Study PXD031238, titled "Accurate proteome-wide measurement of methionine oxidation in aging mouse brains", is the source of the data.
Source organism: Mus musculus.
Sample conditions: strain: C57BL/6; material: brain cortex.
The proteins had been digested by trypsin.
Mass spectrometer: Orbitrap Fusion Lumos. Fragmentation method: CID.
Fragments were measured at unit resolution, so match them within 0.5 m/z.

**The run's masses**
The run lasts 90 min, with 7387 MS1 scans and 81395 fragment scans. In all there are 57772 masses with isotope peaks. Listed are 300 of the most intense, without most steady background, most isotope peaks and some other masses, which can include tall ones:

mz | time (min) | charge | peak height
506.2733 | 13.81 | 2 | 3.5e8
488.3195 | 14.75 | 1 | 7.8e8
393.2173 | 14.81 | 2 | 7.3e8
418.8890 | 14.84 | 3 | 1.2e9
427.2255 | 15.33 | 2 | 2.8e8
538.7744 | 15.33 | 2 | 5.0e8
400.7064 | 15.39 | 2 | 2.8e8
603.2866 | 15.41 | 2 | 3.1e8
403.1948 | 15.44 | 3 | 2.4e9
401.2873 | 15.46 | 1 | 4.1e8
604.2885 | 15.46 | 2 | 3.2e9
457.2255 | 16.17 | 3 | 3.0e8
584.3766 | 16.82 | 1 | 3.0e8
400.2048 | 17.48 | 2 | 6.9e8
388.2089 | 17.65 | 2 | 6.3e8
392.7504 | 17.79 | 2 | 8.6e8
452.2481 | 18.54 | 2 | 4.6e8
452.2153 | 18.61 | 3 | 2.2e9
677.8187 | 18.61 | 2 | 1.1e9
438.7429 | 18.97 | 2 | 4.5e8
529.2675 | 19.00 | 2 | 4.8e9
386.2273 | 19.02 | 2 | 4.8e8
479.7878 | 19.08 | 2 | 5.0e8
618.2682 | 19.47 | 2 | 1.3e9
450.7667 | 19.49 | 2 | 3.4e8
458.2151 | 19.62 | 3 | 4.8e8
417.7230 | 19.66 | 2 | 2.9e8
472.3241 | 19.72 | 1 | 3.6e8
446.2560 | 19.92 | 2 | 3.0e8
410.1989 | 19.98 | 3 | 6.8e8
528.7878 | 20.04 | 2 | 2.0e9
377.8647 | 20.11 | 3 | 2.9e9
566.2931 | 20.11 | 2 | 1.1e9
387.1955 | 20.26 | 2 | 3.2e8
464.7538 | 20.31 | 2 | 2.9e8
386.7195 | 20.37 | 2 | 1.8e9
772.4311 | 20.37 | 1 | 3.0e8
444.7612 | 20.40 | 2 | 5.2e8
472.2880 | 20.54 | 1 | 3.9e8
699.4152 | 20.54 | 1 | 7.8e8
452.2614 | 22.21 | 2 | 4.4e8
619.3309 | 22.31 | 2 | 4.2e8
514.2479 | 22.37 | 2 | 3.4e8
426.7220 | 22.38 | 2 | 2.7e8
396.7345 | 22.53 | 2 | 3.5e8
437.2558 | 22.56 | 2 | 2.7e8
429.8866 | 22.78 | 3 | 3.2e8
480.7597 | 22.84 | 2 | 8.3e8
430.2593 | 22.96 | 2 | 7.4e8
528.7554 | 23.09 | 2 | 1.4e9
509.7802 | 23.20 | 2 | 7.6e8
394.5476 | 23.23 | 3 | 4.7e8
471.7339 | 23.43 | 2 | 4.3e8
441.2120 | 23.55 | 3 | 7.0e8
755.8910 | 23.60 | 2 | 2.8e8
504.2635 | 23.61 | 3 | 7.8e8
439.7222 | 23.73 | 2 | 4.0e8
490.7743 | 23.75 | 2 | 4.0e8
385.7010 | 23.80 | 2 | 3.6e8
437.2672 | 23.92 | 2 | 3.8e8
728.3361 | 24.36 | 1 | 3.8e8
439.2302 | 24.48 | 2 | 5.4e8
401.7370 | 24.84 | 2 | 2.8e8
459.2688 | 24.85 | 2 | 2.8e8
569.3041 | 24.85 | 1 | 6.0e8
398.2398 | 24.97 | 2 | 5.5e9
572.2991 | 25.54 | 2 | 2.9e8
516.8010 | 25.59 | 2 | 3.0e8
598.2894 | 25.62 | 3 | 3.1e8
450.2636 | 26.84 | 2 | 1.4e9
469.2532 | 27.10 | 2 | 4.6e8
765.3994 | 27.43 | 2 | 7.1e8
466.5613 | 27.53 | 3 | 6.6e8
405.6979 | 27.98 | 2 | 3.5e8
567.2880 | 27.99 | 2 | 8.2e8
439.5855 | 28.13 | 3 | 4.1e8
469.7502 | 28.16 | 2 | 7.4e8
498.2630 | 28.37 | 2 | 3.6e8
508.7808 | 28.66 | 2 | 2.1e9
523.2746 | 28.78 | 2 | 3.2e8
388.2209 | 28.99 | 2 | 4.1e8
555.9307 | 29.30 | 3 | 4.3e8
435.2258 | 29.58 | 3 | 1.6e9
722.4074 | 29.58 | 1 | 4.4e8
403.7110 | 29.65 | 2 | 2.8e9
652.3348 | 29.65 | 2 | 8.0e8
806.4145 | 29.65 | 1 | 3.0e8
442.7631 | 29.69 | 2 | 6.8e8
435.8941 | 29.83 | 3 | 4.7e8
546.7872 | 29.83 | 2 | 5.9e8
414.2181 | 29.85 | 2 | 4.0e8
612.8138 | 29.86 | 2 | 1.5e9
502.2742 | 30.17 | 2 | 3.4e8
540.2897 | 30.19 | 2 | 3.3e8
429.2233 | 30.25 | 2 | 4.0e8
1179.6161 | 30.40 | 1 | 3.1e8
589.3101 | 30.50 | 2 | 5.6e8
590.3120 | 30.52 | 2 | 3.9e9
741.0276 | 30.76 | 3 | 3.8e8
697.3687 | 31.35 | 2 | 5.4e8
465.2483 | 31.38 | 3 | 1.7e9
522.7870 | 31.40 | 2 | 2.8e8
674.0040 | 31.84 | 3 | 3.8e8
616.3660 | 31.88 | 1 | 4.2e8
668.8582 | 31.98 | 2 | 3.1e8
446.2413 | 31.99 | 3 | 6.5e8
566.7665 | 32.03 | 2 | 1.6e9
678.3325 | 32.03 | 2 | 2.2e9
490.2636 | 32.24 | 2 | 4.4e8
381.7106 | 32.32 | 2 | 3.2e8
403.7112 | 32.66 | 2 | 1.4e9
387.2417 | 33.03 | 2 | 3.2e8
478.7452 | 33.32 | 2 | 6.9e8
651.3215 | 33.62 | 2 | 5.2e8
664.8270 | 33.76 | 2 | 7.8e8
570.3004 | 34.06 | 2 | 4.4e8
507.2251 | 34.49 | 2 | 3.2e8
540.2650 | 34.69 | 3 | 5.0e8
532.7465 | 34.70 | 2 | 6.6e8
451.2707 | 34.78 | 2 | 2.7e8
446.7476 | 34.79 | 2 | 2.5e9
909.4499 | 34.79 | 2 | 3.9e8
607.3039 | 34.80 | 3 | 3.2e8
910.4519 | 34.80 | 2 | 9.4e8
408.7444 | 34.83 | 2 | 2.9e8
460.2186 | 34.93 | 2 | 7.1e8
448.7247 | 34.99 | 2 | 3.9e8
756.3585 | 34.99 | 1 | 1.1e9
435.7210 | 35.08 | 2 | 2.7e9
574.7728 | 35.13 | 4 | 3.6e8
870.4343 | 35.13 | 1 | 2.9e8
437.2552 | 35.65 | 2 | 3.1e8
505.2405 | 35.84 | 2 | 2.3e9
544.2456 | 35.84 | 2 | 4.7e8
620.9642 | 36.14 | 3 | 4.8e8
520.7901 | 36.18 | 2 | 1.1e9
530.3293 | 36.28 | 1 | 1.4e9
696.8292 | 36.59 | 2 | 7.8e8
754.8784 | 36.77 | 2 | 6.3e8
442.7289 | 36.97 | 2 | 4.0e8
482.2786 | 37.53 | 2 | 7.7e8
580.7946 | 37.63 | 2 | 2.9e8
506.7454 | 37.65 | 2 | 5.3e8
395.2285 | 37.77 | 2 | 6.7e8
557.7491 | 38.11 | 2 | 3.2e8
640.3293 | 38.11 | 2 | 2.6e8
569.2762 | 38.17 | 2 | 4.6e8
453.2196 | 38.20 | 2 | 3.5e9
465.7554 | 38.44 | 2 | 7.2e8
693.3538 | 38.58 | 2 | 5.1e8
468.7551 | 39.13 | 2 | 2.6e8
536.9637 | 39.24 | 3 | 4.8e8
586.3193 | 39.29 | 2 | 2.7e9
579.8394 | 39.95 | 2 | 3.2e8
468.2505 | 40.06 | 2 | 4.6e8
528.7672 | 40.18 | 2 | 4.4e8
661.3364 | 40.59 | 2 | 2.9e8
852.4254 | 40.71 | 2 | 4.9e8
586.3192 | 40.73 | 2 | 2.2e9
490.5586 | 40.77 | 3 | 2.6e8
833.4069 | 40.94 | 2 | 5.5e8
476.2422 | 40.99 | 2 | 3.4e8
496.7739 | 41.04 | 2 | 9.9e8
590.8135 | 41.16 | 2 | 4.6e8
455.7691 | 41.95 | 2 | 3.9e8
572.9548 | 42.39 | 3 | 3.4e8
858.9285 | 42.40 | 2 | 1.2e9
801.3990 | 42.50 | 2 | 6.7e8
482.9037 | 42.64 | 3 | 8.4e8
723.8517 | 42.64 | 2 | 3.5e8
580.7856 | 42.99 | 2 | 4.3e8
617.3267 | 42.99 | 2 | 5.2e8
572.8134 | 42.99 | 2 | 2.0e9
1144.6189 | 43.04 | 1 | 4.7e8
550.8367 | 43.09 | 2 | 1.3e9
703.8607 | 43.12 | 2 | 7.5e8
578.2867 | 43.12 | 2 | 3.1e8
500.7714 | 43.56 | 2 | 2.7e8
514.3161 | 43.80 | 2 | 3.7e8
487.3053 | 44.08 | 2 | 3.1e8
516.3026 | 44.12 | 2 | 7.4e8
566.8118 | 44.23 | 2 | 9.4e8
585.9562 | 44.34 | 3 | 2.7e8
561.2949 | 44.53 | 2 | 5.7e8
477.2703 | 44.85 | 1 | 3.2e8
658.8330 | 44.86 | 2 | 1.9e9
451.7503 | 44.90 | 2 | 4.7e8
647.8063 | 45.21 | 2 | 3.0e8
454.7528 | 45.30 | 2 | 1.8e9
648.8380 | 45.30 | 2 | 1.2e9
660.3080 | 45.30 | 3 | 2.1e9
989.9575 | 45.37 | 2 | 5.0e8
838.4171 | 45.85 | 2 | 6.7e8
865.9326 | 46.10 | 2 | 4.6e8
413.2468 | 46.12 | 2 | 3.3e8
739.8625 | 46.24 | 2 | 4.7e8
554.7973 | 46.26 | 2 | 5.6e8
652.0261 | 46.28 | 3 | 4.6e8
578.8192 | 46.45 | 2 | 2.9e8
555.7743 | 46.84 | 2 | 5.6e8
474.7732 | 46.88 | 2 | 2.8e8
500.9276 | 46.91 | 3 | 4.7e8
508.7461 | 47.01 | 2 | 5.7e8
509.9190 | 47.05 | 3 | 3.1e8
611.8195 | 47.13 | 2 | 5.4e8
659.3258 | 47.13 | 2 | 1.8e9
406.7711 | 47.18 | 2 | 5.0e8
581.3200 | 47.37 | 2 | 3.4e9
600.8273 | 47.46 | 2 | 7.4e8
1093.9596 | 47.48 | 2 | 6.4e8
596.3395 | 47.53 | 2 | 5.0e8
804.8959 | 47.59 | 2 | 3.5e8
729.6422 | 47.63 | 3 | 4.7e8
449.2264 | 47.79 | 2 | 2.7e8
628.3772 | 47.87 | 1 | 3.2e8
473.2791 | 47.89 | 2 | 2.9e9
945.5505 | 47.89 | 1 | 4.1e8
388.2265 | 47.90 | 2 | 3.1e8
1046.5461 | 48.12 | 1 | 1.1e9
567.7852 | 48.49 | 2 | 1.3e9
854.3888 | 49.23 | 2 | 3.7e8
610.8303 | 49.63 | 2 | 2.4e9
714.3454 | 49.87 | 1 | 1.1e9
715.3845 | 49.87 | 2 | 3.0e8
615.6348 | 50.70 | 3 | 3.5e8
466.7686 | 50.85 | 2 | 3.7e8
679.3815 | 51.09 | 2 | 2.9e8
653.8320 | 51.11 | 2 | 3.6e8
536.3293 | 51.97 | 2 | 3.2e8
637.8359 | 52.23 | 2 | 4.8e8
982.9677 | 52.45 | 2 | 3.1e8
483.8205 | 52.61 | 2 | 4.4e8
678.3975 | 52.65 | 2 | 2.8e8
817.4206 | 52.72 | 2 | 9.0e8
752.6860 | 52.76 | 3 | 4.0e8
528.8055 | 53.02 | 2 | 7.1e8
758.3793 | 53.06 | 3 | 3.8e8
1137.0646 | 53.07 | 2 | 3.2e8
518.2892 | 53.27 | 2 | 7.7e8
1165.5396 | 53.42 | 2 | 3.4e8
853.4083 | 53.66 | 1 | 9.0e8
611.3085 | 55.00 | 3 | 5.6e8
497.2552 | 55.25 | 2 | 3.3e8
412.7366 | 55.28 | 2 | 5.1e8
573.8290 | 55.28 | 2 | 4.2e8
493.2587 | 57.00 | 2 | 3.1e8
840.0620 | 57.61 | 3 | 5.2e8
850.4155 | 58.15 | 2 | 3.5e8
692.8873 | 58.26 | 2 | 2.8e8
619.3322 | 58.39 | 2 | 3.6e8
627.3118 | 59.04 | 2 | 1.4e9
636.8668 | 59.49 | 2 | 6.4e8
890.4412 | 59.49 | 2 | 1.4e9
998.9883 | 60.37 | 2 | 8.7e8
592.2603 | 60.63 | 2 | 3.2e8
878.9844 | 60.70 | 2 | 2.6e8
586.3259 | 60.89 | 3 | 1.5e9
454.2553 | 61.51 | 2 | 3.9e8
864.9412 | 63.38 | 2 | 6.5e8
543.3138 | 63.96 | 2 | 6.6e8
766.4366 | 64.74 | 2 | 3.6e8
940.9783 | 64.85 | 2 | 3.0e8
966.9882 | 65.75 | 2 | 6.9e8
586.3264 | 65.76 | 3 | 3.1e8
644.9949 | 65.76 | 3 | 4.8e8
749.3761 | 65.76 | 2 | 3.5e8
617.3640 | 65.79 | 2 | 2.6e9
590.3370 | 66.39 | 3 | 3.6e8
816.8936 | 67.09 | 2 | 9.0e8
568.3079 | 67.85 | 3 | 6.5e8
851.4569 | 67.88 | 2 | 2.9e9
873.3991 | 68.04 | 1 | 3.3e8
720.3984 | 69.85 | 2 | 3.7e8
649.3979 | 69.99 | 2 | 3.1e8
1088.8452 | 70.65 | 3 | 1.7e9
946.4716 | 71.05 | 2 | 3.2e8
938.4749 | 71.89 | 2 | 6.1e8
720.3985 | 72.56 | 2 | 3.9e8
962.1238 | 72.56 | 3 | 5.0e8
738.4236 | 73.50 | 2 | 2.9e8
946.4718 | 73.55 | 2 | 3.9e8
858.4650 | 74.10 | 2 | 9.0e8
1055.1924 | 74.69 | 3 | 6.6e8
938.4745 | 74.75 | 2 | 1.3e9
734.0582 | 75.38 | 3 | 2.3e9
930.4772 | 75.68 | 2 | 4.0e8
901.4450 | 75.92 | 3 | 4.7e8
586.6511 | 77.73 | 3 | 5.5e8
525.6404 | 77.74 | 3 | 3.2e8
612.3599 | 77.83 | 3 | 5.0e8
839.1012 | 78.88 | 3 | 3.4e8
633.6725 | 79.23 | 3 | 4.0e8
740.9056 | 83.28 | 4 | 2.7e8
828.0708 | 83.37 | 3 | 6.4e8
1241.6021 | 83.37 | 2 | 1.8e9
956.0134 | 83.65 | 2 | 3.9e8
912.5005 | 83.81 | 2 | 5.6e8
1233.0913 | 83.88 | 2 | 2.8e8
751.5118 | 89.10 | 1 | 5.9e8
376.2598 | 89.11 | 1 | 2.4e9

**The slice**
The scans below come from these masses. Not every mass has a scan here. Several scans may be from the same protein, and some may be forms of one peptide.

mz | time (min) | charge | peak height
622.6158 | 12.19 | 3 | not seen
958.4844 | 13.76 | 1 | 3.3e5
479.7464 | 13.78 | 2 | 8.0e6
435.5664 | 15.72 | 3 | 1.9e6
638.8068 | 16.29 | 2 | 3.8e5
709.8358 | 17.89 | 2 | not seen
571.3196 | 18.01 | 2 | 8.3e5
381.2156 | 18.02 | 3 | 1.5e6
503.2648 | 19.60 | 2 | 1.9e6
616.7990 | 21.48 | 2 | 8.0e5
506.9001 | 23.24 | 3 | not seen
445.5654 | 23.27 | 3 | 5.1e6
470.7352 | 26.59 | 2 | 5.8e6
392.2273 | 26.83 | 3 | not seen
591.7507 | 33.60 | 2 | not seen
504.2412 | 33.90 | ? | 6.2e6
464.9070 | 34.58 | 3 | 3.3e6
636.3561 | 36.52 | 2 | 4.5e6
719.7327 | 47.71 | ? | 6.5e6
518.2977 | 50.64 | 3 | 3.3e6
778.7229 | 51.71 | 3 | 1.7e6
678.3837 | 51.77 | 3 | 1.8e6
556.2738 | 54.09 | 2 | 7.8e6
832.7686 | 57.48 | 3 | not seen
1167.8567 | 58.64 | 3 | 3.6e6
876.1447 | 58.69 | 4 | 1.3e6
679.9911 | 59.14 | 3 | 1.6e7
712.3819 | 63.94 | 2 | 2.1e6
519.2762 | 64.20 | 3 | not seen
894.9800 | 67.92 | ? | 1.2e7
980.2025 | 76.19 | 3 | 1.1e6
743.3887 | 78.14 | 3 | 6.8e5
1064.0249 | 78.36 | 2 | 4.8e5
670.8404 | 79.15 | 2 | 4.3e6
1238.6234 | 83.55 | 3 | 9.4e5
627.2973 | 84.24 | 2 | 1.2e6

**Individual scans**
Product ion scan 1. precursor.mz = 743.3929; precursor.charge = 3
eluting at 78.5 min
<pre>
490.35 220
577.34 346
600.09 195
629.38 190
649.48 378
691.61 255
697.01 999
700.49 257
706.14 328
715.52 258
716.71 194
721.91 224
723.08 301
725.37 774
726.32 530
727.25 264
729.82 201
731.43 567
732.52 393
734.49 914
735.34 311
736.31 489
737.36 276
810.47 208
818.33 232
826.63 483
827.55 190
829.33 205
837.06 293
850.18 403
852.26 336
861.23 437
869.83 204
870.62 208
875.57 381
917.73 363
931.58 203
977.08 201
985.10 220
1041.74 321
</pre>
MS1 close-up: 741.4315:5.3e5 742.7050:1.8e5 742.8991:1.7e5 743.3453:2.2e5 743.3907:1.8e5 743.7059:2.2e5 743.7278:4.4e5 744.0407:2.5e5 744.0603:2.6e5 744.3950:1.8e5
Fragment annotation: 490.35 [y4], 577.34 [y5], 818.33 [y7], 931.58 [y8], 629.38 [b5], 829.33 [b7], 600.09 [b10++], 649.48 [b11++], 706.14 [b12++], 826.63 [b14++], 869.83 [b15++], 977.08 [b17++], 1041.74 [b18++], 691.61 [y12-H2O++], 985.10 [y17-H2O++], 697.01 [b12-H2O++], 917.73 [b16-H2O++], 700.49 [y12++ or b6]
Interpretation: LQEEEAELQQVLQLSLTEK
Est. probability: 90%
From: Ankyrin repeat domain-containing protein 13A (Ankrd13a, Q80UP5)

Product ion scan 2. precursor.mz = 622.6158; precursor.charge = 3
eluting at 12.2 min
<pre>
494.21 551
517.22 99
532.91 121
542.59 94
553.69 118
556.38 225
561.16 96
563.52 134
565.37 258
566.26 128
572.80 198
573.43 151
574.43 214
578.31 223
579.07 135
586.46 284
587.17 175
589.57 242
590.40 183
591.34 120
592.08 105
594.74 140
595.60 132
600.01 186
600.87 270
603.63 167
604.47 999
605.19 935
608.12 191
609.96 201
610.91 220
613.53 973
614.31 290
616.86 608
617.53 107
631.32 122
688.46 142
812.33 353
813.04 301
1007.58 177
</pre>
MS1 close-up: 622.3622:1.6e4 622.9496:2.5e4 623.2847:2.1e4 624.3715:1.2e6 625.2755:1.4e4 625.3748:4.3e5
Fragment annotation: 517.22 [y7], 574.43 [y8], 631.32 [y9], 688.46 [y10], 572.80 [y18++], 812.33 [y25++], 494.21 [b5], 1007.58 [b14], 532.91 [b15++], 556.38 [y8-H2O], 616.86 [precursor-H2O+++]
Interpretation: KNPPGGGGGGGGGGGGGGGGGGGGGGR
Est. probability: 90%
From: Erythrocyte membrane protein band 4.1 like 1 (Epb41l1, E9PV14)

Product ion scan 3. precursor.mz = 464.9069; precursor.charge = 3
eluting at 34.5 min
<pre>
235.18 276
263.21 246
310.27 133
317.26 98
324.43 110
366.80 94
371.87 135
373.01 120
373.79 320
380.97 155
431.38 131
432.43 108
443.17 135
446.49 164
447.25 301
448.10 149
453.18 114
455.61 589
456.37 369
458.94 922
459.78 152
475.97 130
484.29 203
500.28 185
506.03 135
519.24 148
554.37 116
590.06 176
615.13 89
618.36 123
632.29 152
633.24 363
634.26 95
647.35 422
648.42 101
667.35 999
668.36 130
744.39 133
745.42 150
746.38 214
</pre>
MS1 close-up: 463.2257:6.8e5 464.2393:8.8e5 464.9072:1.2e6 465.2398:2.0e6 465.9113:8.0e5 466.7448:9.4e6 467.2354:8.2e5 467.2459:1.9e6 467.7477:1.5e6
Fragment annotation: 310.27 [y2], 484.29 [y4], 744.39 [y6], 446.49 [y7++], 632.29 [y11++], 443.17 [b4], 500.28 [b5], 647.35 [b6], 324.43 [b6++], 380.97 [b7++], 371.87 [b7-H2O++], 648.42 [b6 13C]
Interpretation: KVNTGFLM[Oxidation]SSYK via the M+2 peak
Est. probability: 98%
From: Arpin (Arpin, Q9D0A3)

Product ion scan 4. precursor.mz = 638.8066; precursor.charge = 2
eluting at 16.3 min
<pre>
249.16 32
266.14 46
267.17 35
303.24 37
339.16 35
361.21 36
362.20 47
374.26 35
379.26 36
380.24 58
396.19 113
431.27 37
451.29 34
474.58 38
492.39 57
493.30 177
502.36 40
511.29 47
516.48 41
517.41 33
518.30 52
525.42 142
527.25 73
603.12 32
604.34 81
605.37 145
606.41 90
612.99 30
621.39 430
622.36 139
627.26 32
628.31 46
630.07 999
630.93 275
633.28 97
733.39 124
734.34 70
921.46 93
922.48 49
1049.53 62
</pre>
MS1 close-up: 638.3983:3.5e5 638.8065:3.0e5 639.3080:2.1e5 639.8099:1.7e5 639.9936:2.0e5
Fragment annotation: 303.24 [y2], 431.27 [y3], 518.30 [y4], 605.37 [y5], 733.39 [y6], 921.46 [y8], 1049.53 [y9], 525.42 [y9++], 339.16 [b3-NH3], 396.19 [b4-NH3], 527.25 [b5-NH3], 630.07 [precursor-H2O++], 734.34 [y6 13C], 922.48 [y8 13C]
Interpretation: QVQGMQSSQQR
Est. probability: 99%
From: V-type proton ATPase subunit G 2 (Atp6v1g2, Q9WTT4)

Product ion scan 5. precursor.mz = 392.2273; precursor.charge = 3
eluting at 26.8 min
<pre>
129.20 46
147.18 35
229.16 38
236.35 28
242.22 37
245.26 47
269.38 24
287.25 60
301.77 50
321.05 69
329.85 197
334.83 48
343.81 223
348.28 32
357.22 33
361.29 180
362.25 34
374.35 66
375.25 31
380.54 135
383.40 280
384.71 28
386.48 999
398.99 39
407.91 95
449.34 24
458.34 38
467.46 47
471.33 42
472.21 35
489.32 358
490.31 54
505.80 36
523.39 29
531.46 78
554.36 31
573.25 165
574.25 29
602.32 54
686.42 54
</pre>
Fragment annotation: 147.18 [y1], 361.29 [y3], 489.32 [y4], 602.32 [y5], 301.77 [y5++], 467.46 [y8++], 531.46 [y9++], 573.25 [b5], 287.25 [b5++], 686.42 [b6], 343.81 [b6++], 407.91 [b7++], 471.33 [y4-H2O], 386.48 [precursor-H2O+++], 362.25 [y3 13C], 490.31 [y4 13C], 574.25 [b5 13C]
Interpretation: LKSDELQTIK
Est. probability: 99%
From: RNA-binding Raly-like protein (Ralyl, Q8BTF8)

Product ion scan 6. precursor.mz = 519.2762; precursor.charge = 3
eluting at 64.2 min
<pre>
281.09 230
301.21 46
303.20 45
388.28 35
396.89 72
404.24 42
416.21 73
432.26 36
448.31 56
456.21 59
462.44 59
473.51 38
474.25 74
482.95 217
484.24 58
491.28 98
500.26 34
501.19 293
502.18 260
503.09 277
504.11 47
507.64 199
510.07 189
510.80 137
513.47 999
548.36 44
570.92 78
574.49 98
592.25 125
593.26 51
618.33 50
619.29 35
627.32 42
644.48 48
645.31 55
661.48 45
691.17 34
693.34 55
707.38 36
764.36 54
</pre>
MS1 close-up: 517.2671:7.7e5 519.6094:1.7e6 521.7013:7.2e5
Fragment annotation: 303.20 [y2], 416.21 [y3], 645.31 [y5], 432.26 [y7++], 482.95 [y8++], 592.25 [b5], 693.34 [b6], 764.36 [b7], 456.21 [b8++], 500.26 [y4-NH3], 513.47 [precursor-H2O+++], 593.26 [b5 13C]
Interpretation: YSELVTAFQTLQR
Est. probability: 99%
From: Golgin subfamily A member 4 (Golga4, Q91VW5)

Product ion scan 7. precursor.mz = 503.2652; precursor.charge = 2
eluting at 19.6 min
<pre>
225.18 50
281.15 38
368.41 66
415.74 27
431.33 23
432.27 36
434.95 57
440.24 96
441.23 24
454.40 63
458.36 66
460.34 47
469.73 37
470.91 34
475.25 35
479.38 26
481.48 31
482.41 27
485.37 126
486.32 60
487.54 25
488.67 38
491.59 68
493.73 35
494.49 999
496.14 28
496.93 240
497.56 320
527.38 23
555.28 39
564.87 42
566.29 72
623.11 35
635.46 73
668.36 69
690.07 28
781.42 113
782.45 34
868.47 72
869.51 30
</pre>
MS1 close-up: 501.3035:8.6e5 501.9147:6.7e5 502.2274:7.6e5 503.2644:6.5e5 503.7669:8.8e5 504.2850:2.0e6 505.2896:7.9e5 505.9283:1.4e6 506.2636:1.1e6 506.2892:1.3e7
Fragment annotation: 440.24 [y4], 555.28 [y5], 668.36 [y6], 781.42 [y7], 868.47 [y8], 225.18 [b2], 566.29 [b5], 494.49 [precursor-H2O++], 441.23 [y4 13C], 782.45 [y7 13C], 869.51 [y8 13C]
Interpretation: HSILDAHGR
Est. probability: 99%
From: Arpin (Arpin, Q9D0A3)

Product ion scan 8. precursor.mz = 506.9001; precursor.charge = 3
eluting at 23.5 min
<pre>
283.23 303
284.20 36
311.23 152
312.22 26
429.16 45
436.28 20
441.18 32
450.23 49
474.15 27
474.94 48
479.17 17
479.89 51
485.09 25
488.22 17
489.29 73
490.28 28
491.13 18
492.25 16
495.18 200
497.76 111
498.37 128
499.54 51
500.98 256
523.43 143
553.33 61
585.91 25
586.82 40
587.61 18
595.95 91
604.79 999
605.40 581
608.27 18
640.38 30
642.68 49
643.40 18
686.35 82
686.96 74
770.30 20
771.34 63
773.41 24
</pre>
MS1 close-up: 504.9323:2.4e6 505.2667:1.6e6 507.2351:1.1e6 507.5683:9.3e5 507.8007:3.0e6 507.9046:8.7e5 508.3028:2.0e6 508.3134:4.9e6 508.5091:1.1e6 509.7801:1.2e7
Fragment annotation: 553.33 [y5], 640.38 [y6], 479.89 [y10++], 604.79 [y12++], 686.35 [y13++], 311.23 [b2], 474.15 [b3], 595.95 [y12-H2O++], 283.23 [a2], 523.43 [y11++ or b10-H2O++], 500.98 [precursor-H2O+++]
Interpretation: FYYSSGSSSPTHAK
Est. probability: 99%
From: Claudin-11 (Cldn11, Q60771)

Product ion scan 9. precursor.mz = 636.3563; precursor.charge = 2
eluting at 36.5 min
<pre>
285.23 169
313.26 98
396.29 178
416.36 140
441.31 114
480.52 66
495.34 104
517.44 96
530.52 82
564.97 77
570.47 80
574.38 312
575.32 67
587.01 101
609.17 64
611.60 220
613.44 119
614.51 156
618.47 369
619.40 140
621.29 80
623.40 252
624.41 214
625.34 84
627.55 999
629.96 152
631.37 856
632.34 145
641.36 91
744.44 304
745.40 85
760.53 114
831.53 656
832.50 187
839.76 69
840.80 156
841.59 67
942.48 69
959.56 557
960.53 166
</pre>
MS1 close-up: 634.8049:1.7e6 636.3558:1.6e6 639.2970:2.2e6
Fragment annotation: 416.36 [y4], 517.44 [y5], 574.38 [y6], 631.37 [y7], 744.44 [y8], 831.53 [y9], 959.56 [y10], 480.52 [y10++], 587.01 [y13++], 313.26 [b4], 441.31 [b5], 641.36 [b7], 942.48 [y10-NH3], 623.40 [b7-H2O], 285.23 [a4], 613.44 [a7 or y7-H2O], 627.55 [precursor-H2O++], 575.32 [y6 13C], 632.34 [y7 13C], 745.40 [y8 13C], 832.50 [y9 13C], 960.53 [y10 13C]
Interpretation: VGGVQSLGGTGALR
Est. probability: 99%
From: Aspartate aminotransferase, cytoplasmic (Got1, P05201)

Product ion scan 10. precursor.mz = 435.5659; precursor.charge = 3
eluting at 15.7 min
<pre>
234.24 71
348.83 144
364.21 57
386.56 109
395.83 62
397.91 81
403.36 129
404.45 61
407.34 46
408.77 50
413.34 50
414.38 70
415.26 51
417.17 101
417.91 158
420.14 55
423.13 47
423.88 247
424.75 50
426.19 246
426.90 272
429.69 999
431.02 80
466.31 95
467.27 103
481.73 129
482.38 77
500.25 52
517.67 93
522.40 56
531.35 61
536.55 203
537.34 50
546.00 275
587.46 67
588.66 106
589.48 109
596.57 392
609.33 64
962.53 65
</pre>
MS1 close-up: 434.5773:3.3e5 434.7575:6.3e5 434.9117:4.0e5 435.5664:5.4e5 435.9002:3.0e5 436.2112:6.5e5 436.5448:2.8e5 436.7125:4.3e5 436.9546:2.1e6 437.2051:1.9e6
Fragment annotation: 234.24 [y2], 500.25 [y4], 962.53 [y8], 481.73 [y8++], 546.00 [y9++], 596.57 [y10++], 397.91 [y10+++], 403.36 [b7++], 536.55 [b9++], 587.46 [y10-H2O++], 429.69 [precursor-H2O+++]
Interpretation: ITKPTTYHESK
Est. probability: 98%
From: Double-stranded RNA-specific editase 1 (Adarb1, Q91ZS8)

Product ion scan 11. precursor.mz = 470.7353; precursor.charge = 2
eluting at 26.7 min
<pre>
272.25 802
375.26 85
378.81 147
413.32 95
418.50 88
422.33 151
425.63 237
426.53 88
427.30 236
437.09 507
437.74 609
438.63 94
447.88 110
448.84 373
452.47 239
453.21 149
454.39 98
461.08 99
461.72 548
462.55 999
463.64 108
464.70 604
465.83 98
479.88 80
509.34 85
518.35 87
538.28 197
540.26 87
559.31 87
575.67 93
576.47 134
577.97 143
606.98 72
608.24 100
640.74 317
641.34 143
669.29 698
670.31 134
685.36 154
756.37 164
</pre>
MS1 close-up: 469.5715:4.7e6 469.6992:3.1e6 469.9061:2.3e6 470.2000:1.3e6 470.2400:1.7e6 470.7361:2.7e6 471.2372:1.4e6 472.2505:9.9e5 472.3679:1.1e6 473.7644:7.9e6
Fragment annotation: 756.37 [y6], 378.81 [y6++], 427.30 [y7++], 272.25 [y2 or b3], 669.29 [y5 or b6], 461.72 [precursor-H2O++], 462.55 [precursor-NH3++]
Interpretation: SPSHPYPR
Est. probability: 90%
From: Structure-specific endonuclease subunit SLX4 (Slx4, Q6P1D7)

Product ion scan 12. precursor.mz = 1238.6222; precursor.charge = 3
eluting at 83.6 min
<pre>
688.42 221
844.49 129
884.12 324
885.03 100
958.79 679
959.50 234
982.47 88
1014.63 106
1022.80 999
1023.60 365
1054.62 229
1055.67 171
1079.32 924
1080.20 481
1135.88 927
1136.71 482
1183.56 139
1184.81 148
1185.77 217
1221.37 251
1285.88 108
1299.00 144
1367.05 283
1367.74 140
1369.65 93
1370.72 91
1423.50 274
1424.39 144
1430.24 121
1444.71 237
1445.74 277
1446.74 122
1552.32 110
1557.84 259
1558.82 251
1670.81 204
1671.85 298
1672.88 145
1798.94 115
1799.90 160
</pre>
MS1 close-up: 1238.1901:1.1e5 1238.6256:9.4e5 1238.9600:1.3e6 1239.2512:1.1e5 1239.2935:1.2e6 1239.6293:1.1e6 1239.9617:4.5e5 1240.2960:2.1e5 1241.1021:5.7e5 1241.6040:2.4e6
Fragment annotation: 688.42 [y8], 844.49 [y10], 1054.62 [y12], 1183.56 [y13], 1369.65 [y15], 884.12 [y19++], 982.47 [b9], 1444.71 [b13], 1557.84 [b14], 1670.81 [b15], 1798.94 [b16], 1055.67 [y12 13C], 1370.72 [y15 13C], 1558.82 [b14 13C]
Interpretation: GLDYYTGVIYEAVLLQM[Oxidation]PTQAGEEPLGVGSIAAGGR via the M+2 peak
Est. probability: 80%
Also possible: GLDYYTGVIYEAVLLQ[Deamidated]M[Oxidation]PTQAGEEPLGVGSIAAGGR via the M+1 peak (5%)
Either deamidation, or the instrument picked a heavier isotope.
From: Histidine--tRNA ligase, cytoplasmic (Hars1, Q61035)

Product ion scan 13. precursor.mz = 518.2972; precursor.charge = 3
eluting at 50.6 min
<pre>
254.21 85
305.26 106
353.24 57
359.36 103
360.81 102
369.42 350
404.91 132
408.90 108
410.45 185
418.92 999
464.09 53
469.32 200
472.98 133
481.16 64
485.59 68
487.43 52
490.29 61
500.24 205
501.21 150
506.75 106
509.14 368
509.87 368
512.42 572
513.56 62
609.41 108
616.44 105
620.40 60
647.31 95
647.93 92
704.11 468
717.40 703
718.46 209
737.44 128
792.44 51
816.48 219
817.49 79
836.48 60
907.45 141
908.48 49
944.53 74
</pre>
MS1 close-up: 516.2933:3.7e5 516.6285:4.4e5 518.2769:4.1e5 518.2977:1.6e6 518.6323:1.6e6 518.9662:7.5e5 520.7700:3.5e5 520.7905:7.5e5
Fragment annotation: 487.43 [y4], 616.44 [y5], 717.40 [y6], 359.36 [y6++], 816.48 [y7], 408.90 [y7++], 944.53 [y8], 472.98 [y8++], 254.21 [b2], 609.41 [b5], 305.26 [b5++], 737.44 [b6], 369.42 [b6++], 836.48 [b7], 418.92 [b7++], 647.31 [b11++], 704.11 [b12++], 469.32 [b8++ or y4-H2O], 512.42 [precursor-H2O+++], 718.46 [y6 13C], 817.49 [y7 13C]
Interpretation: RPNLQQVTENLIK
Est. probability: 99%
From: BMP/retinoic acid-inducible neural-specific protein 2 (Brinp2, Q6DFY8)

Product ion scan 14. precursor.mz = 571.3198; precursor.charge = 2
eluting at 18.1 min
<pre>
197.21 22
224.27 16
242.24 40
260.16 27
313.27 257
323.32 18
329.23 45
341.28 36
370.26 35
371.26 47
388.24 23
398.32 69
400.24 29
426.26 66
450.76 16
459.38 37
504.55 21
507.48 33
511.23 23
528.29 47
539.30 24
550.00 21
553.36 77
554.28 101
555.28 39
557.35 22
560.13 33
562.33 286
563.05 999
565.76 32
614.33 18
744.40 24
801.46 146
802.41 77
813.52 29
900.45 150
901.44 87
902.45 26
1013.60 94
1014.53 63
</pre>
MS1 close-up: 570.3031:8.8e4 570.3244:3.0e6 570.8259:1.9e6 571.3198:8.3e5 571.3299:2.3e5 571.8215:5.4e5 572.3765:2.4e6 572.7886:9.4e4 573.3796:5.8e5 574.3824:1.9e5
Fragment annotation: 329.23 [y3], 400.24 [y4], 528.29 [y5], 744.40 [y7], 801.46 [y8], 900.45 [y9], 1013.60 [y10], 507.48 [y10++], 242.24 [b2], 341.28 [b3], 398.32 [b4], 614.33 [b6], 813.52 [b8], 511.23 [y5-NH3], 224.27 [b2-H2O], 323.32 [b3-H2O], 313.27 [a3], 370.26 [a4], 562.33 [precursor-H2O++], 802.41 [y8 13C], 901.44 [y9 13C], 1014.53 [y10 13C]
Interpretation: KLVGSEQAPGR
Est. probability: 99%
From: Rab-like protein 6 (Rabl6, Q5U3K5)

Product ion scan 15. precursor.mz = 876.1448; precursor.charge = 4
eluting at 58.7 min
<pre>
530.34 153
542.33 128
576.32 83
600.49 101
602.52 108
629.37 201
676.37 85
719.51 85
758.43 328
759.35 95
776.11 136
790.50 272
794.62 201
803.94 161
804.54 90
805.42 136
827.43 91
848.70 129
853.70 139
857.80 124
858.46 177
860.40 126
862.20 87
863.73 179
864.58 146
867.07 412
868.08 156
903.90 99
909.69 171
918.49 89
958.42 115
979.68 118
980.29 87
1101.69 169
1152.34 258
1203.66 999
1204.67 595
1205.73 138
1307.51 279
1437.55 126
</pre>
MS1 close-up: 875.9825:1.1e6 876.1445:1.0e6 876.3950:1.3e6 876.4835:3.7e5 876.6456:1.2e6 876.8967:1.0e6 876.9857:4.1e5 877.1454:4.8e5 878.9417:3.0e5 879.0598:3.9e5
Fragment annotation: 542.33 [y5], 629.37 [y6], 758.43 [y7], 958.42 [y9], 600.49 [y12++], 794.62 [b14++], 980.29 [b17++], 1101.69 [b19++], 1152.34 [b20++], 1437.55 [b26++], 860.40 [b8-NH3], 759.35 [y7 13C]
Interpretation: SFADENNVFHDPVDGWQNETPSGSLESPAQAR
Est. probability: 90%
From: 480-kDa ankyrinG (Ank3, W6PPR4)

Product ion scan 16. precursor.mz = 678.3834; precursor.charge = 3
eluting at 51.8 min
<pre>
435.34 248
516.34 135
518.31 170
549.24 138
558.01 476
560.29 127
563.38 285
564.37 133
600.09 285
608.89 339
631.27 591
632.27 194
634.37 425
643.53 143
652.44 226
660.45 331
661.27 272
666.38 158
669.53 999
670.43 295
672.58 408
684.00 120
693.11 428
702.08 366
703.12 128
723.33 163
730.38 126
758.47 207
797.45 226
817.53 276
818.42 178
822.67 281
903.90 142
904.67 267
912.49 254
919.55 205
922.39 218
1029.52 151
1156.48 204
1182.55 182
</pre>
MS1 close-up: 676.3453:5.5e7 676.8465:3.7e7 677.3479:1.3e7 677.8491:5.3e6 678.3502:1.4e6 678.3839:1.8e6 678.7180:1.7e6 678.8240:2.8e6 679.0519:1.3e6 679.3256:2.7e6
Fragment annotation: 518.31 [y4], 631.27 [y5], 730.38 [y6], 817.53 [y7], 558.01 [y10++], 903.90 [y17++], 549.24 [b5], 919.55 [b9], 652.44 [b13++], 702.08 [b14++], 758.47 [b15++], 822.67 [b16++], 912.49 [y8-H2O], 643.53 [b13-H2O++], 693.11 [b14-H2O++ or y13++], 672.58 [precursor-H2O+++], 632.27 [y5 13C]
Interpretation: LIGQHVGLTPSISVLQNEK
Est. probability: 99%
From: Transient receptor potential cation channel subfamily M member 3 (Trpm3, J9SQF3)

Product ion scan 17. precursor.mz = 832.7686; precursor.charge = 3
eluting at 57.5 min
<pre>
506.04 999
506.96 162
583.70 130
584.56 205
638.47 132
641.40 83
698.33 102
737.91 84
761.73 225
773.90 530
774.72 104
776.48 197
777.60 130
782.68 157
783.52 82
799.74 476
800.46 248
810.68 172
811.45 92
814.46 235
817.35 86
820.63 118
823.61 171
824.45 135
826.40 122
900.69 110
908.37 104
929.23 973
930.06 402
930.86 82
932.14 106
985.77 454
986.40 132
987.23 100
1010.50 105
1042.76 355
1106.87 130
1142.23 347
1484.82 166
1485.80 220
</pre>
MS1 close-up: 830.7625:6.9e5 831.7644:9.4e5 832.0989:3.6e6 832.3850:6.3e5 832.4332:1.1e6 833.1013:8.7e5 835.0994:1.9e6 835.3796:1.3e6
Fragment annotation: 1010.50 [y8], 506.04 [y8++], 698.33 [y11++], 929.23 [y15++], 985.77 [y16++], 1042.76 [y17++], 1106.87 [y18++], 1142.23 [y19++], 761.73 [y19+++], 799.74 [y20+++], 638.47 [b6], 1485.80 [b13], 814.46 [a8], 826.40 [precursor-H2O+++]
Interpretation: VLAQLLGM[Oxidation]VC[Carbamidomethyl]EVRPQVHPNYR via the M+1 peak
Est. probability: 85%
Also possible: something else (15%)
From: V-type proton ATPase subunit G 2 (Atp6v1g2, Q9WTT4)

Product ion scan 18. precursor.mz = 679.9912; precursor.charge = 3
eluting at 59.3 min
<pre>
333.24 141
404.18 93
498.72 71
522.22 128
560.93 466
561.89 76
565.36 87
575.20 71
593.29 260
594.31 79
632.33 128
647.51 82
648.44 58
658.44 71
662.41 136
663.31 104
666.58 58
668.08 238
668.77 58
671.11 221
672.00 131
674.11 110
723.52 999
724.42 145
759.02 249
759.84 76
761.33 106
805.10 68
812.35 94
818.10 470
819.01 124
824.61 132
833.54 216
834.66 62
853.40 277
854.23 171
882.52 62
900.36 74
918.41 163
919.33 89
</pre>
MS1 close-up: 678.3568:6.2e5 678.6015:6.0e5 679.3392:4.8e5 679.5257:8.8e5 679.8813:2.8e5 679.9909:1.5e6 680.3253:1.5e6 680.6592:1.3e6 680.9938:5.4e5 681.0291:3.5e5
Fragment annotation: none
Interpretation: none found

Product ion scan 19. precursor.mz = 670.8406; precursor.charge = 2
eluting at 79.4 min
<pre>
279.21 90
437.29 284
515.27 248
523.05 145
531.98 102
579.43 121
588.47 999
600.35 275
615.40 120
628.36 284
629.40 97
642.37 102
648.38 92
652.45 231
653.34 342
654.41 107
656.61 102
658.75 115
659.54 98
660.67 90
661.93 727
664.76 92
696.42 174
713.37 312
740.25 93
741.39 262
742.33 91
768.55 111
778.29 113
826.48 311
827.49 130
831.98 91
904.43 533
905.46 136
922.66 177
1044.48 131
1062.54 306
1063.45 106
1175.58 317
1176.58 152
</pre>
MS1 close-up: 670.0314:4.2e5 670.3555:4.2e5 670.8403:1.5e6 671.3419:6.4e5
Fragment annotation: 279.21 [y2], 437.29 [y4], 600.35 [y5], 713.37 [y6], 826.48 [y7], 515.27 [b5], 628.36 [b6], 741.39 [b7], 904.43 [b8], 1062.54 [b10], 1175.58 [b11], 1044.48 [b10-H2O], 661.93 [precursor-H2O++], 629.40 [b6 13C], 742.33 [b7 13C], 827.49 [y7 13C], 905.46 [b8 13C], 1063.45 [b10 13C], 1176.58 [b11 13C]
Interpretation: EAQGEILYSALF
Est. probability: 99%
From: Succinate-semialdehyde dehydrogenase, mitochondrial (Aldh5a1, Q8BWF0)

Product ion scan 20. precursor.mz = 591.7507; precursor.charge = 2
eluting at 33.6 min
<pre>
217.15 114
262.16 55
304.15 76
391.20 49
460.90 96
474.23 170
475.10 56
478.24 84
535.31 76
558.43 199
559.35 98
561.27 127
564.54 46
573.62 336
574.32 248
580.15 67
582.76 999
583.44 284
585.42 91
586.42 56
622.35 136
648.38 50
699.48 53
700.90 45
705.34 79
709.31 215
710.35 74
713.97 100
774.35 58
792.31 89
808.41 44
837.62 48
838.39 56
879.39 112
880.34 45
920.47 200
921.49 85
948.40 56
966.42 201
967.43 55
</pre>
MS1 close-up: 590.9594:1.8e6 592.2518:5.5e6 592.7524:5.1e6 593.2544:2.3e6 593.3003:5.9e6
Against scan 8, this peptide measures about 336.19 Da lighter. Shared peaks include scan 8's b3. Shifted by that mass: scan 8's y5 to 217.15 (y2 here), y6 to 304.15 (y3 here).
Fragment annotation: 217.15 [y2], 304.15 [y3], 391.20 [y4], 478.24 [y5], 535.31 [y6], 622.35 [y7], 709.31 [y8], 474.23 [b3], 561.27 [b4], 648.38 [b5], 705.34 [b6], 792.31 [b7], 879.39 [b8], 966.42 [b9], 774.35 [b7-H2O], 948.40 [b9-H2O], 582.76 [precursor-H2O++], 475.10 [b3 13C], 710.35 [y8 13C], 880.34 [b8 13C], 967.43 [b9 13C]
Interpretation: FYYSSGSSSPT
Est. probability: 99%
From: Claudin-11 (Cldn11, Q60771)

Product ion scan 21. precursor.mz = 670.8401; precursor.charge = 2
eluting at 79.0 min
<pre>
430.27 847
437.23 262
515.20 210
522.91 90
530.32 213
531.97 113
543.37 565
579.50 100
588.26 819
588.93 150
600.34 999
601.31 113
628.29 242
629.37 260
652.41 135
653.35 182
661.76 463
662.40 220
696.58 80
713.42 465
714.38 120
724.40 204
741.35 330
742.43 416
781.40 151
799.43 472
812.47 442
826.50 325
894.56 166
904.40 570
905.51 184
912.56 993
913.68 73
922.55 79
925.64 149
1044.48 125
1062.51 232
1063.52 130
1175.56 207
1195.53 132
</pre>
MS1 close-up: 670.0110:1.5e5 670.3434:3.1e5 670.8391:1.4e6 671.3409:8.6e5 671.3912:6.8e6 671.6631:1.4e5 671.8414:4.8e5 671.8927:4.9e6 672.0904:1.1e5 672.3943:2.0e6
The same precursor as scan 19 and at about the same time. The peaks in common include scan 19's b7, b8, b10, b11, y4, y5, y6 and y7.
Fragment annotation: 437.23 [y4], 600.34 [y5], 713.42 [y6], 826.50 [y7], 515.20 [b5], 628.29 [b6], 741.35 [b7], 904.40 [b8], 1062.51 [b10], 1175.56 [b11], 724.40 [b7-NH3], 1044.48 [b10-H2O], 661.76 [precursor-H2O++], 601.31 [y5 13C], 714.38 [y6 13C], 905.51 [b8 13C], 1063.52 [b10 13C]
Interpretation: EAQGEILYSALF
Est. probability: 99%
From: Succinate-semialdehyde dehydrogenase, mitochondrial (Aldh5a1, Q8BWF0)

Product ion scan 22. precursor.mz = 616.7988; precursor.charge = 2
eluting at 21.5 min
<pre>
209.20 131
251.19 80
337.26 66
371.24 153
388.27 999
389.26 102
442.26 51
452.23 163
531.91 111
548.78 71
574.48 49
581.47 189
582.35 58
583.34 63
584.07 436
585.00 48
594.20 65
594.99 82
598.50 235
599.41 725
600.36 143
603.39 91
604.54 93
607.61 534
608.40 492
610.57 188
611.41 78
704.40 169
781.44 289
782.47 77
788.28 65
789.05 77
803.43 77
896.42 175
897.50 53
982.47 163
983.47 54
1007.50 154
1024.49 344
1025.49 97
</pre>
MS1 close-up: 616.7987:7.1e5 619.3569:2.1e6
Fragment annotation: 583.34 [y5], 781.44 [y7], 896.42 [y8], 1024.49 [y9], 581.47 [y10++], 209.20 [b2], 337.26 [b3], 452.23 [b4], 1007.50 [y9-NH3], 607.61 [precursor-H2O++], 782.47 [y7 13C], 897.50 [y8 13C], 1025.49 [y9 13C]
Interpretation: AHQDPTSTFTK
Est. probability: 99%
From: Kinase non-catalytic C-lobe domain-containing protein 1 (Kndc1, Q0KK55)

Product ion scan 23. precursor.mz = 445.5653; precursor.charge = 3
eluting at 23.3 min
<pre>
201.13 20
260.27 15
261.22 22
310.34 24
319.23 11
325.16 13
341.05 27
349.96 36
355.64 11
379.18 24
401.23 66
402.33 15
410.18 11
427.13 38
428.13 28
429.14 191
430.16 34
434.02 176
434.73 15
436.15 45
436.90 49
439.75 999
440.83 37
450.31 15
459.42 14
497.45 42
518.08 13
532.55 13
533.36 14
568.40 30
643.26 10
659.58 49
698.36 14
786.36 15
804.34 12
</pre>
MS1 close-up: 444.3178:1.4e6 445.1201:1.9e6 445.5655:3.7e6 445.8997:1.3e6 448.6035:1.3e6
Fragment annotation: 401.23 [y3], 201.13 [y3++], 568.40 [y11++], 429.14 [b5], 439.75 [precursor-H2O+++], 402.33 [y3 13C], 430.16 [b5 13C]
Interpretation: QAAASHAPSLPER
Est. probability: 99%
From: 480-kDa ankyrinG (Ank3, W6PPR4)

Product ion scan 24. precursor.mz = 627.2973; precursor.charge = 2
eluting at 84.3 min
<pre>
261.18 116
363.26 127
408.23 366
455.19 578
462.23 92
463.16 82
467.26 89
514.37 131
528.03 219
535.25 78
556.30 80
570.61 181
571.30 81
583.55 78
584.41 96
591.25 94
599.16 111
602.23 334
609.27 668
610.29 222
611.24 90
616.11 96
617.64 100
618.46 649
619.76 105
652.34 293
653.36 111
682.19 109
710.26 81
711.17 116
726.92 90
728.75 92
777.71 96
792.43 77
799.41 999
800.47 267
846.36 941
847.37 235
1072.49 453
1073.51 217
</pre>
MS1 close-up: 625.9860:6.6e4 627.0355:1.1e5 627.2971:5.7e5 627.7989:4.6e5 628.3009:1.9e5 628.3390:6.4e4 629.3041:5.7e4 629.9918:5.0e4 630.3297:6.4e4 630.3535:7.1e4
Fragment annotation: 455.19 [y4], 602.23 [y5], 846.36 [y7], 261.18 [b2], 408.23 [b3], 652.34 [b5], 799.41 [b6], 1072.49 [b9], 618.46 [precursor-H2O++], 653.36 [b5 13C], 800.47 [b6 13C], 847.37 [y7 13C], 1073.51 [b9 13C]
Interpretation: FLFPFFDSAY
Est. probability: 99%
From: Aspartate aminotransferase, cytoplasmic (Got1, P05201)

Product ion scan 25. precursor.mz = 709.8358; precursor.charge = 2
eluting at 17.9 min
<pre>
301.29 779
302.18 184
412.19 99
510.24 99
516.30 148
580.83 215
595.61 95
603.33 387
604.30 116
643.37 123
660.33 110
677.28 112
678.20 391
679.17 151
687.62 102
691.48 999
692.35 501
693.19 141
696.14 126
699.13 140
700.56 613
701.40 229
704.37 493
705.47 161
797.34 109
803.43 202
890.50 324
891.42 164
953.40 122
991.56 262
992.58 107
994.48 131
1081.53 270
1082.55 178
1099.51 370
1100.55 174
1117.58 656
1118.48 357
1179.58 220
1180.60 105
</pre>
Fragment annotation: 301.29 [y3], 516.30 [y5], 1117.58 [y11], 696.14 [b8], 412.19 [y4-NH3], 1118.48 [y11 13C]
Interpretation: GSPGPKGDM[Oxidation]GSQGPK via the M+3 peak
Est. probability: 45%
Also possible: something else (55%)
From: Collagen alpha-1(XVII) chain (Col17a1, Q07563), if the peptide is right

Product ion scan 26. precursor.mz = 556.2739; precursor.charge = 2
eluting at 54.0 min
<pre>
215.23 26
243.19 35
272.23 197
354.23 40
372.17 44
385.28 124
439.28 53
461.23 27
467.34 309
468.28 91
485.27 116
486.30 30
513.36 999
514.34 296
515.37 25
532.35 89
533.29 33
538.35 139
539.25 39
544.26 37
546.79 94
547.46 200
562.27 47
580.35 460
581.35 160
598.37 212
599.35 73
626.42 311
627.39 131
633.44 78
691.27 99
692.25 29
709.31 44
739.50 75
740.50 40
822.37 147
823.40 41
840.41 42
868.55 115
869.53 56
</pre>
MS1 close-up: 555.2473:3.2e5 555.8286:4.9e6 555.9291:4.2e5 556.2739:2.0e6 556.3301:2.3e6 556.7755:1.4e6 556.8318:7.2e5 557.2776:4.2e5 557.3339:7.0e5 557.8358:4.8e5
Fragment annotation: 272.23 [y2], 385.28 [y3], 532.35 [y4], 633.44 [y5], 580.35 [b5], 840.41 [b7], 461.23 [b4-H2O], 562.27 [b5-H2O], 709.31 [b6-H2O], 822.37 [b7-H2O], 547.46 [precursor-H2O++], 533.29 [y4 13C], 581.35 [b5 13C]
Interpretation: EDSFTFIPR
Est. probability: 99%
From: Guanylate cyclase soluble subunit alpha-2 (Gucy1a2, F8VQK3)

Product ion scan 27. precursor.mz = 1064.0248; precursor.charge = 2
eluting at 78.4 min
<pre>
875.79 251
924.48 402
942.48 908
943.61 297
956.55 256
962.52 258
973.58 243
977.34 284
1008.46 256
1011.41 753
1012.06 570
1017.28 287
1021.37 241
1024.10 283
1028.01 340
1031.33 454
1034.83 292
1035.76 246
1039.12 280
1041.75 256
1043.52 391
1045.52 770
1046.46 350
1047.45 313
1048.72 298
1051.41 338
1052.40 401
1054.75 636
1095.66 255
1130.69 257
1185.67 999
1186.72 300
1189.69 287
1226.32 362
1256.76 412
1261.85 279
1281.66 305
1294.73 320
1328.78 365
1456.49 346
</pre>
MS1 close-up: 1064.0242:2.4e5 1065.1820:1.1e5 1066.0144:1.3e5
Fragment annotation: 1185.67 [y12], 1256.76 [y13], 942.48 [b10], 1281.66 [b13], 924.48 [b10-H2O], 943.61 [b10 13C], 1186.72 [y12 13C]
Interpretation: GPSENGELSAPLELGSLVN[Deamidated]GVS
Est. probability: 55%
Also possible: something else (45%)
From: FMR1 autosomal homolog 2 (Fxr2, A0A991EKZ2), if the peptide is right

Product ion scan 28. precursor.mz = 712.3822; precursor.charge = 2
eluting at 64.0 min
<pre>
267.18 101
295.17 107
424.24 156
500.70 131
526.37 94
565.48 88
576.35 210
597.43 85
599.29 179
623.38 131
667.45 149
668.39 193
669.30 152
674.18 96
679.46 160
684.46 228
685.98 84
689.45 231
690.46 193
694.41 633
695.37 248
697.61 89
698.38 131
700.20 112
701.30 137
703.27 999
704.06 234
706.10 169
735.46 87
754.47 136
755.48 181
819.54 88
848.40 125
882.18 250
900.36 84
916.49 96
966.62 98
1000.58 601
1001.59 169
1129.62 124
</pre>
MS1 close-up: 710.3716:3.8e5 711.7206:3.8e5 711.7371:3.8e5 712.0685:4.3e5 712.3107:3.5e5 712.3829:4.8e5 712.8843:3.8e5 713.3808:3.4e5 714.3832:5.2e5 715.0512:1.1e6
Fragment annotation: 576.35 [y5], 689.45 [y6], 1000.58 [y9], 1129.62 [y10], 565.48 [y10++], 295.17 [b2], 424.24 [b3], 735.46 [b6], 848.40 [b7], 267.18 [a2], 703.27 [precursor-H2O++], 1001.59 [y9 13C]
Interpretation: FFEPTLLSNVTR
Est. probability: 70%
Also possible: something else (30%)
From: Succinate-semialdehyde dehydrogenase, mitochondrial (Aldh5a1, Q8BWF0), if the peptide is right

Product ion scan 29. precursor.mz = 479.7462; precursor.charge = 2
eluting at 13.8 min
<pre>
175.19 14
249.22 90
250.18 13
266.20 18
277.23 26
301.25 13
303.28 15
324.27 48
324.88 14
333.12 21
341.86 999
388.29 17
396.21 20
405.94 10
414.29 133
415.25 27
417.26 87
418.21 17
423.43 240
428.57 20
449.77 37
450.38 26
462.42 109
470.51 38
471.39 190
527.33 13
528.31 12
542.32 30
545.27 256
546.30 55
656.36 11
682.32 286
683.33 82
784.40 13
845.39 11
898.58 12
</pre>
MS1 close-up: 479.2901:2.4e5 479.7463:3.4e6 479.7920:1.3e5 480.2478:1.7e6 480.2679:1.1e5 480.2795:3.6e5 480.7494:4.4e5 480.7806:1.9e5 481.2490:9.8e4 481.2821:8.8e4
Fragment annotation: 175.19 [y1], 417.26 [y3], 545.27 [y4], 682.32 [y5], 341.86 [y5++], 423.43 [y6++], 277.23 [b2], 414.29 [b3], 542.32 [b4], 656.36 [b5], 784.40 [b6], 396.21 [b3-H2O], 249.22 [a2], 415.25 [b3 13C], 418.21 [y3 13C], 546.30 [y4 13C], 683.33 [y5 13C]
Interpretation: IYHQNQR
Est. probability: 99%
From: A-type voltage-gated potassium channel KCND2 (Kcnd2, Q9Z0V2) (or a close relative)

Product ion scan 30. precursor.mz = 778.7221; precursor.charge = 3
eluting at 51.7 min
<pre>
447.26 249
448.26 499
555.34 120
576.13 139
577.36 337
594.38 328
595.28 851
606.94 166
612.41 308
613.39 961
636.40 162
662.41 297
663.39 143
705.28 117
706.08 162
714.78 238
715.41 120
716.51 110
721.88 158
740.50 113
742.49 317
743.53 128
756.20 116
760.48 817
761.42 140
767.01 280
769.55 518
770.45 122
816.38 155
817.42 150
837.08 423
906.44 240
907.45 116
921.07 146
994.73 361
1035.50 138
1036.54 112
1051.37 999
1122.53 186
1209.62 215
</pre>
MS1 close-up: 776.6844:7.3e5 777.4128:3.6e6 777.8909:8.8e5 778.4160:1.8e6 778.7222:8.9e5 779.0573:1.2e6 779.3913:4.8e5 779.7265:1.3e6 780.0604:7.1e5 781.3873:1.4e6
Fragment annotation: 662.41 [y6], 906.44 [y8], 1035.50 [y9], 1122.53 [y10], 1209.62 [y11], 555.34 [b5], 606.94 [b11++], 714.78 [b13++], 837.08 [b15++], 921.07 [b17++], 994.73 [b18++], 1051.37 [b19++], 706.08 [b13-H2O++], 663.39 [y6 13C], 907.45 [y8 13C], 1036.54 [y9 13C]
Interpretation: RN[Deamidated]GLLSNQLQSSEDEPAFISK
Est. probability: 90%
From: A-type voltage-gated potassium channel KCND2 (Kcnd2, Q9Z0V2)

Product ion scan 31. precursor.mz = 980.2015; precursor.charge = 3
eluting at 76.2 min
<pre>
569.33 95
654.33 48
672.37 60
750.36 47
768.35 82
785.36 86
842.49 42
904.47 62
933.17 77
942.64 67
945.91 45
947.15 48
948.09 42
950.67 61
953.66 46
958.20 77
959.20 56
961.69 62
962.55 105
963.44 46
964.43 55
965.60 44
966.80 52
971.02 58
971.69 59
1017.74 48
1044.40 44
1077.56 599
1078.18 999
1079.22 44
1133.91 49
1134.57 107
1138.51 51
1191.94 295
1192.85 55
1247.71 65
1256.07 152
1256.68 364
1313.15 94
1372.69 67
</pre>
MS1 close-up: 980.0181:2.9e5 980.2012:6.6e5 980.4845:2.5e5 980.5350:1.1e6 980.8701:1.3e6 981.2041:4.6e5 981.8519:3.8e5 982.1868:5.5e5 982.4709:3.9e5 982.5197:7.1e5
Fragment annotation: 904.47 [y9], 1017.74 [y10], 842.49 [y16++], 1077.56 [y20++], 1134.57 [y21++], 1191.94 [y22++], 1256.07 [y23++], 1313.15 [y24++], 672.37 [b6], 785.36 [b7], 768.35 [b7-NH3], 962.55 [b9-NH3], 963.44 [b9-NH3 13C]
Interpretation: ISNIEDLPPLYTLNKPLLSGISNAEAR
Est. probability: 90%
From: Double-stranded RNA-specific editase 1 (Adarb1, Q91ZS8)

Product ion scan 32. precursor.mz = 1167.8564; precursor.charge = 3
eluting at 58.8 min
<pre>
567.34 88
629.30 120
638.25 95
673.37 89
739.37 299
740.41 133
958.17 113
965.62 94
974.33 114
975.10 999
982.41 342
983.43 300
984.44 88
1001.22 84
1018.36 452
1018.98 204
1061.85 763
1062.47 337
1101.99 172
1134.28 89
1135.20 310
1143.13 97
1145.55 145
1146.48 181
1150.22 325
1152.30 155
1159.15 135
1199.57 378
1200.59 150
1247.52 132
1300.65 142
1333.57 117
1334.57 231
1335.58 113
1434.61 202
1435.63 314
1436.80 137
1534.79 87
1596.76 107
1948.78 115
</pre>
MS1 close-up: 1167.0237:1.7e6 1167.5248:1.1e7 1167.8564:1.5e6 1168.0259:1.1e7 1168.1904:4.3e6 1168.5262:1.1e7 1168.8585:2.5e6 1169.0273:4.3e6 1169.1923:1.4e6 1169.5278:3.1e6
Fragment annotation: 629.30 [y6], 1199.57 [y12], 1300.65 [y13], 958.17 [y18++], 1152.30 [b20++], 1143.13 [b20-H2O++]
Interpretation: SFADENNVFHDPVDGWQNETPSGSLESPAQAR
Est. probability: 60%
Also possible: something else (40%)
From: 480-kDa ankyrinG (Ank3, W6PPR4), if the peptide is right

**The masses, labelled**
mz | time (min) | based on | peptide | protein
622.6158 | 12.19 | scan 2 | KNPPGGGGGGGGGGGGGGGGGGGGGGR | Epb41l1
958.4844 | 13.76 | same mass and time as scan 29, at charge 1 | IYHQNQR | Kcnd2 (or a close relative)
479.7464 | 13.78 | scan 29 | IYHQNQR | Kcnd2 (or a close relative)
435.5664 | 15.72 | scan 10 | ITKPTTYHESK | Adarb1
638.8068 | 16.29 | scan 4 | QVQGMQSSQQR | Atp6v1g2
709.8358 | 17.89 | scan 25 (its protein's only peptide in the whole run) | GSPGPKGDM[Oxidation]GSQGPK via the M+3 peak (only a guess) | Col17a1, if the peptide is right (rests on one peptide)
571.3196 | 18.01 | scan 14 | KLVGSEQAPGR | Rabl6
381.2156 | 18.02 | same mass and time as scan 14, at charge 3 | KLVGSEQAPGR | Rabl6
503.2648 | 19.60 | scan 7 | HSILDAHGR | Arpin
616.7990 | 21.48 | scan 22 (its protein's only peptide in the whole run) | AHQDPTSTFTK | Kndc1 (rests on one peptide)
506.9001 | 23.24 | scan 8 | FYYSSGSSSPTHAK | Cldn11
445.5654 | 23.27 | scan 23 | QAAASHAPSLPER | Ank3
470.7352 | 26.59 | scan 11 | SPSHPYPR | Slx4
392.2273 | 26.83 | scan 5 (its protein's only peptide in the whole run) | LKSDELQTIK | Ralyl (rests on one peptide)
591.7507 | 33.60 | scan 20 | FYYSSGSSSPT | Cldn11
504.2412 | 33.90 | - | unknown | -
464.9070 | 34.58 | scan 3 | KVNTGFLM[Oxidation]SSYK via the M+2 peak | Arpin
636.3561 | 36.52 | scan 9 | VGGVQSLGGTGALR | Got1
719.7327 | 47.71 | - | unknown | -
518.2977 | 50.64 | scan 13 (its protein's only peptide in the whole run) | RPNLQQVTENLIK | Brinp2 (rests on one peptide)
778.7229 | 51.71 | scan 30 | RN[Deamidated]GLLSNQLQSSEDEPAFISK | Kcnd2
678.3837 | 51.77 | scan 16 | LIGQHVGLTPSISVLQNEK | Trpm3
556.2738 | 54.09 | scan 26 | EDSFTFIPR | Gucy1a2
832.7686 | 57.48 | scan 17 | VLAQLLGM[Oxidation]VC[Carbamidomethyl]EVRPQVHPNYR via the M+1 peak | Atp6v1g2
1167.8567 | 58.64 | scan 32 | SFADENNVFHDPVDGWQNETPSGSLESPAQAR (uncertain) | Ank3, if the peptide is right
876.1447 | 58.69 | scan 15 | SFADENNVFHDPVDGWQNETPSGSLESPAQAR | Ank3
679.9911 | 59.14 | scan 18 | unknown | -
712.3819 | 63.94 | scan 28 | FFEPTLLSNVTR (uncertain) | Aldh5a1, if the peptide is right
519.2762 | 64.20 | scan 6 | YSELVTAFQTLQR | Golga4
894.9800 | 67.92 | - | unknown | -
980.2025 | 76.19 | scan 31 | ISNIEDLPPLYTLNKPLLSGISNAEAR | Adarb1
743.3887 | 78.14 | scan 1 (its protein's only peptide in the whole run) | LQEEEAELQQVLQLSLTEK | Ankrd13a (rests on one peptide)
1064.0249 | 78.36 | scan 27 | GPSENGELSAPLELGSLVN[Deamidated]GVS (uncertain) | Fxr2, if the peptide is right
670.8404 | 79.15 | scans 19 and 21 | EAQGEILYSALF | Aldh5a1
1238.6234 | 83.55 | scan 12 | GLDYYTGVIYEAVLLQM[Oxidation]PTQAGEEPLGVGSIAAGGR via the M+2 peak (uncertain) | Hars1
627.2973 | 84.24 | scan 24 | FLFPFFDSAY | Got1

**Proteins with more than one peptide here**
- Scans 3 and 7: 2 peptides of Arpin (Arpin, Q9D0A3). These scans cover residues 47-55 and 90-101 of its 226 residues.
- Scans 4 and 17: 2 peptides of V-type proton ATPase subunit G 2 (Atp6v1g2, Q9WTT4). These scans cover residues 80-90 and 95-115 of its 118 residues.
- Scans 8 and 20: 2 peptides of Claudin-11 (Cldn11, Q60771). These scans cover residues 190-203 of its 207 residues.
- Scans 9 and 24: 2 peptides of Aspartate aminotransferase, cytoplasmic (Got1, P05201). These scans cover residues 101-114 and 217-226 of its 413 residues.
- Scans 10 and 31: 2 peptides of Double-stranded RNA-specific editase 1 (Adarb1, Q91ZS8). These scans cover residues 574-600 and 662-672 of its 711 residues.
- Scans 15 and 23: 2 peptides of 480-kDa ankyrinG (Ank3, W6PPR4). These scans cover residues 2001-2013 and 4140-4171 of its 4332 residues. Scan 32 may belong here too.
- Scans 29 and 30: 2 peptides of A-type voltage-gated potassium channel KCND2 (Kcnd2, Q9Z0V2). These scans cover residues 412-418 and 449-469 of its 630 residues. 1 of the peptides could also come from a close relative.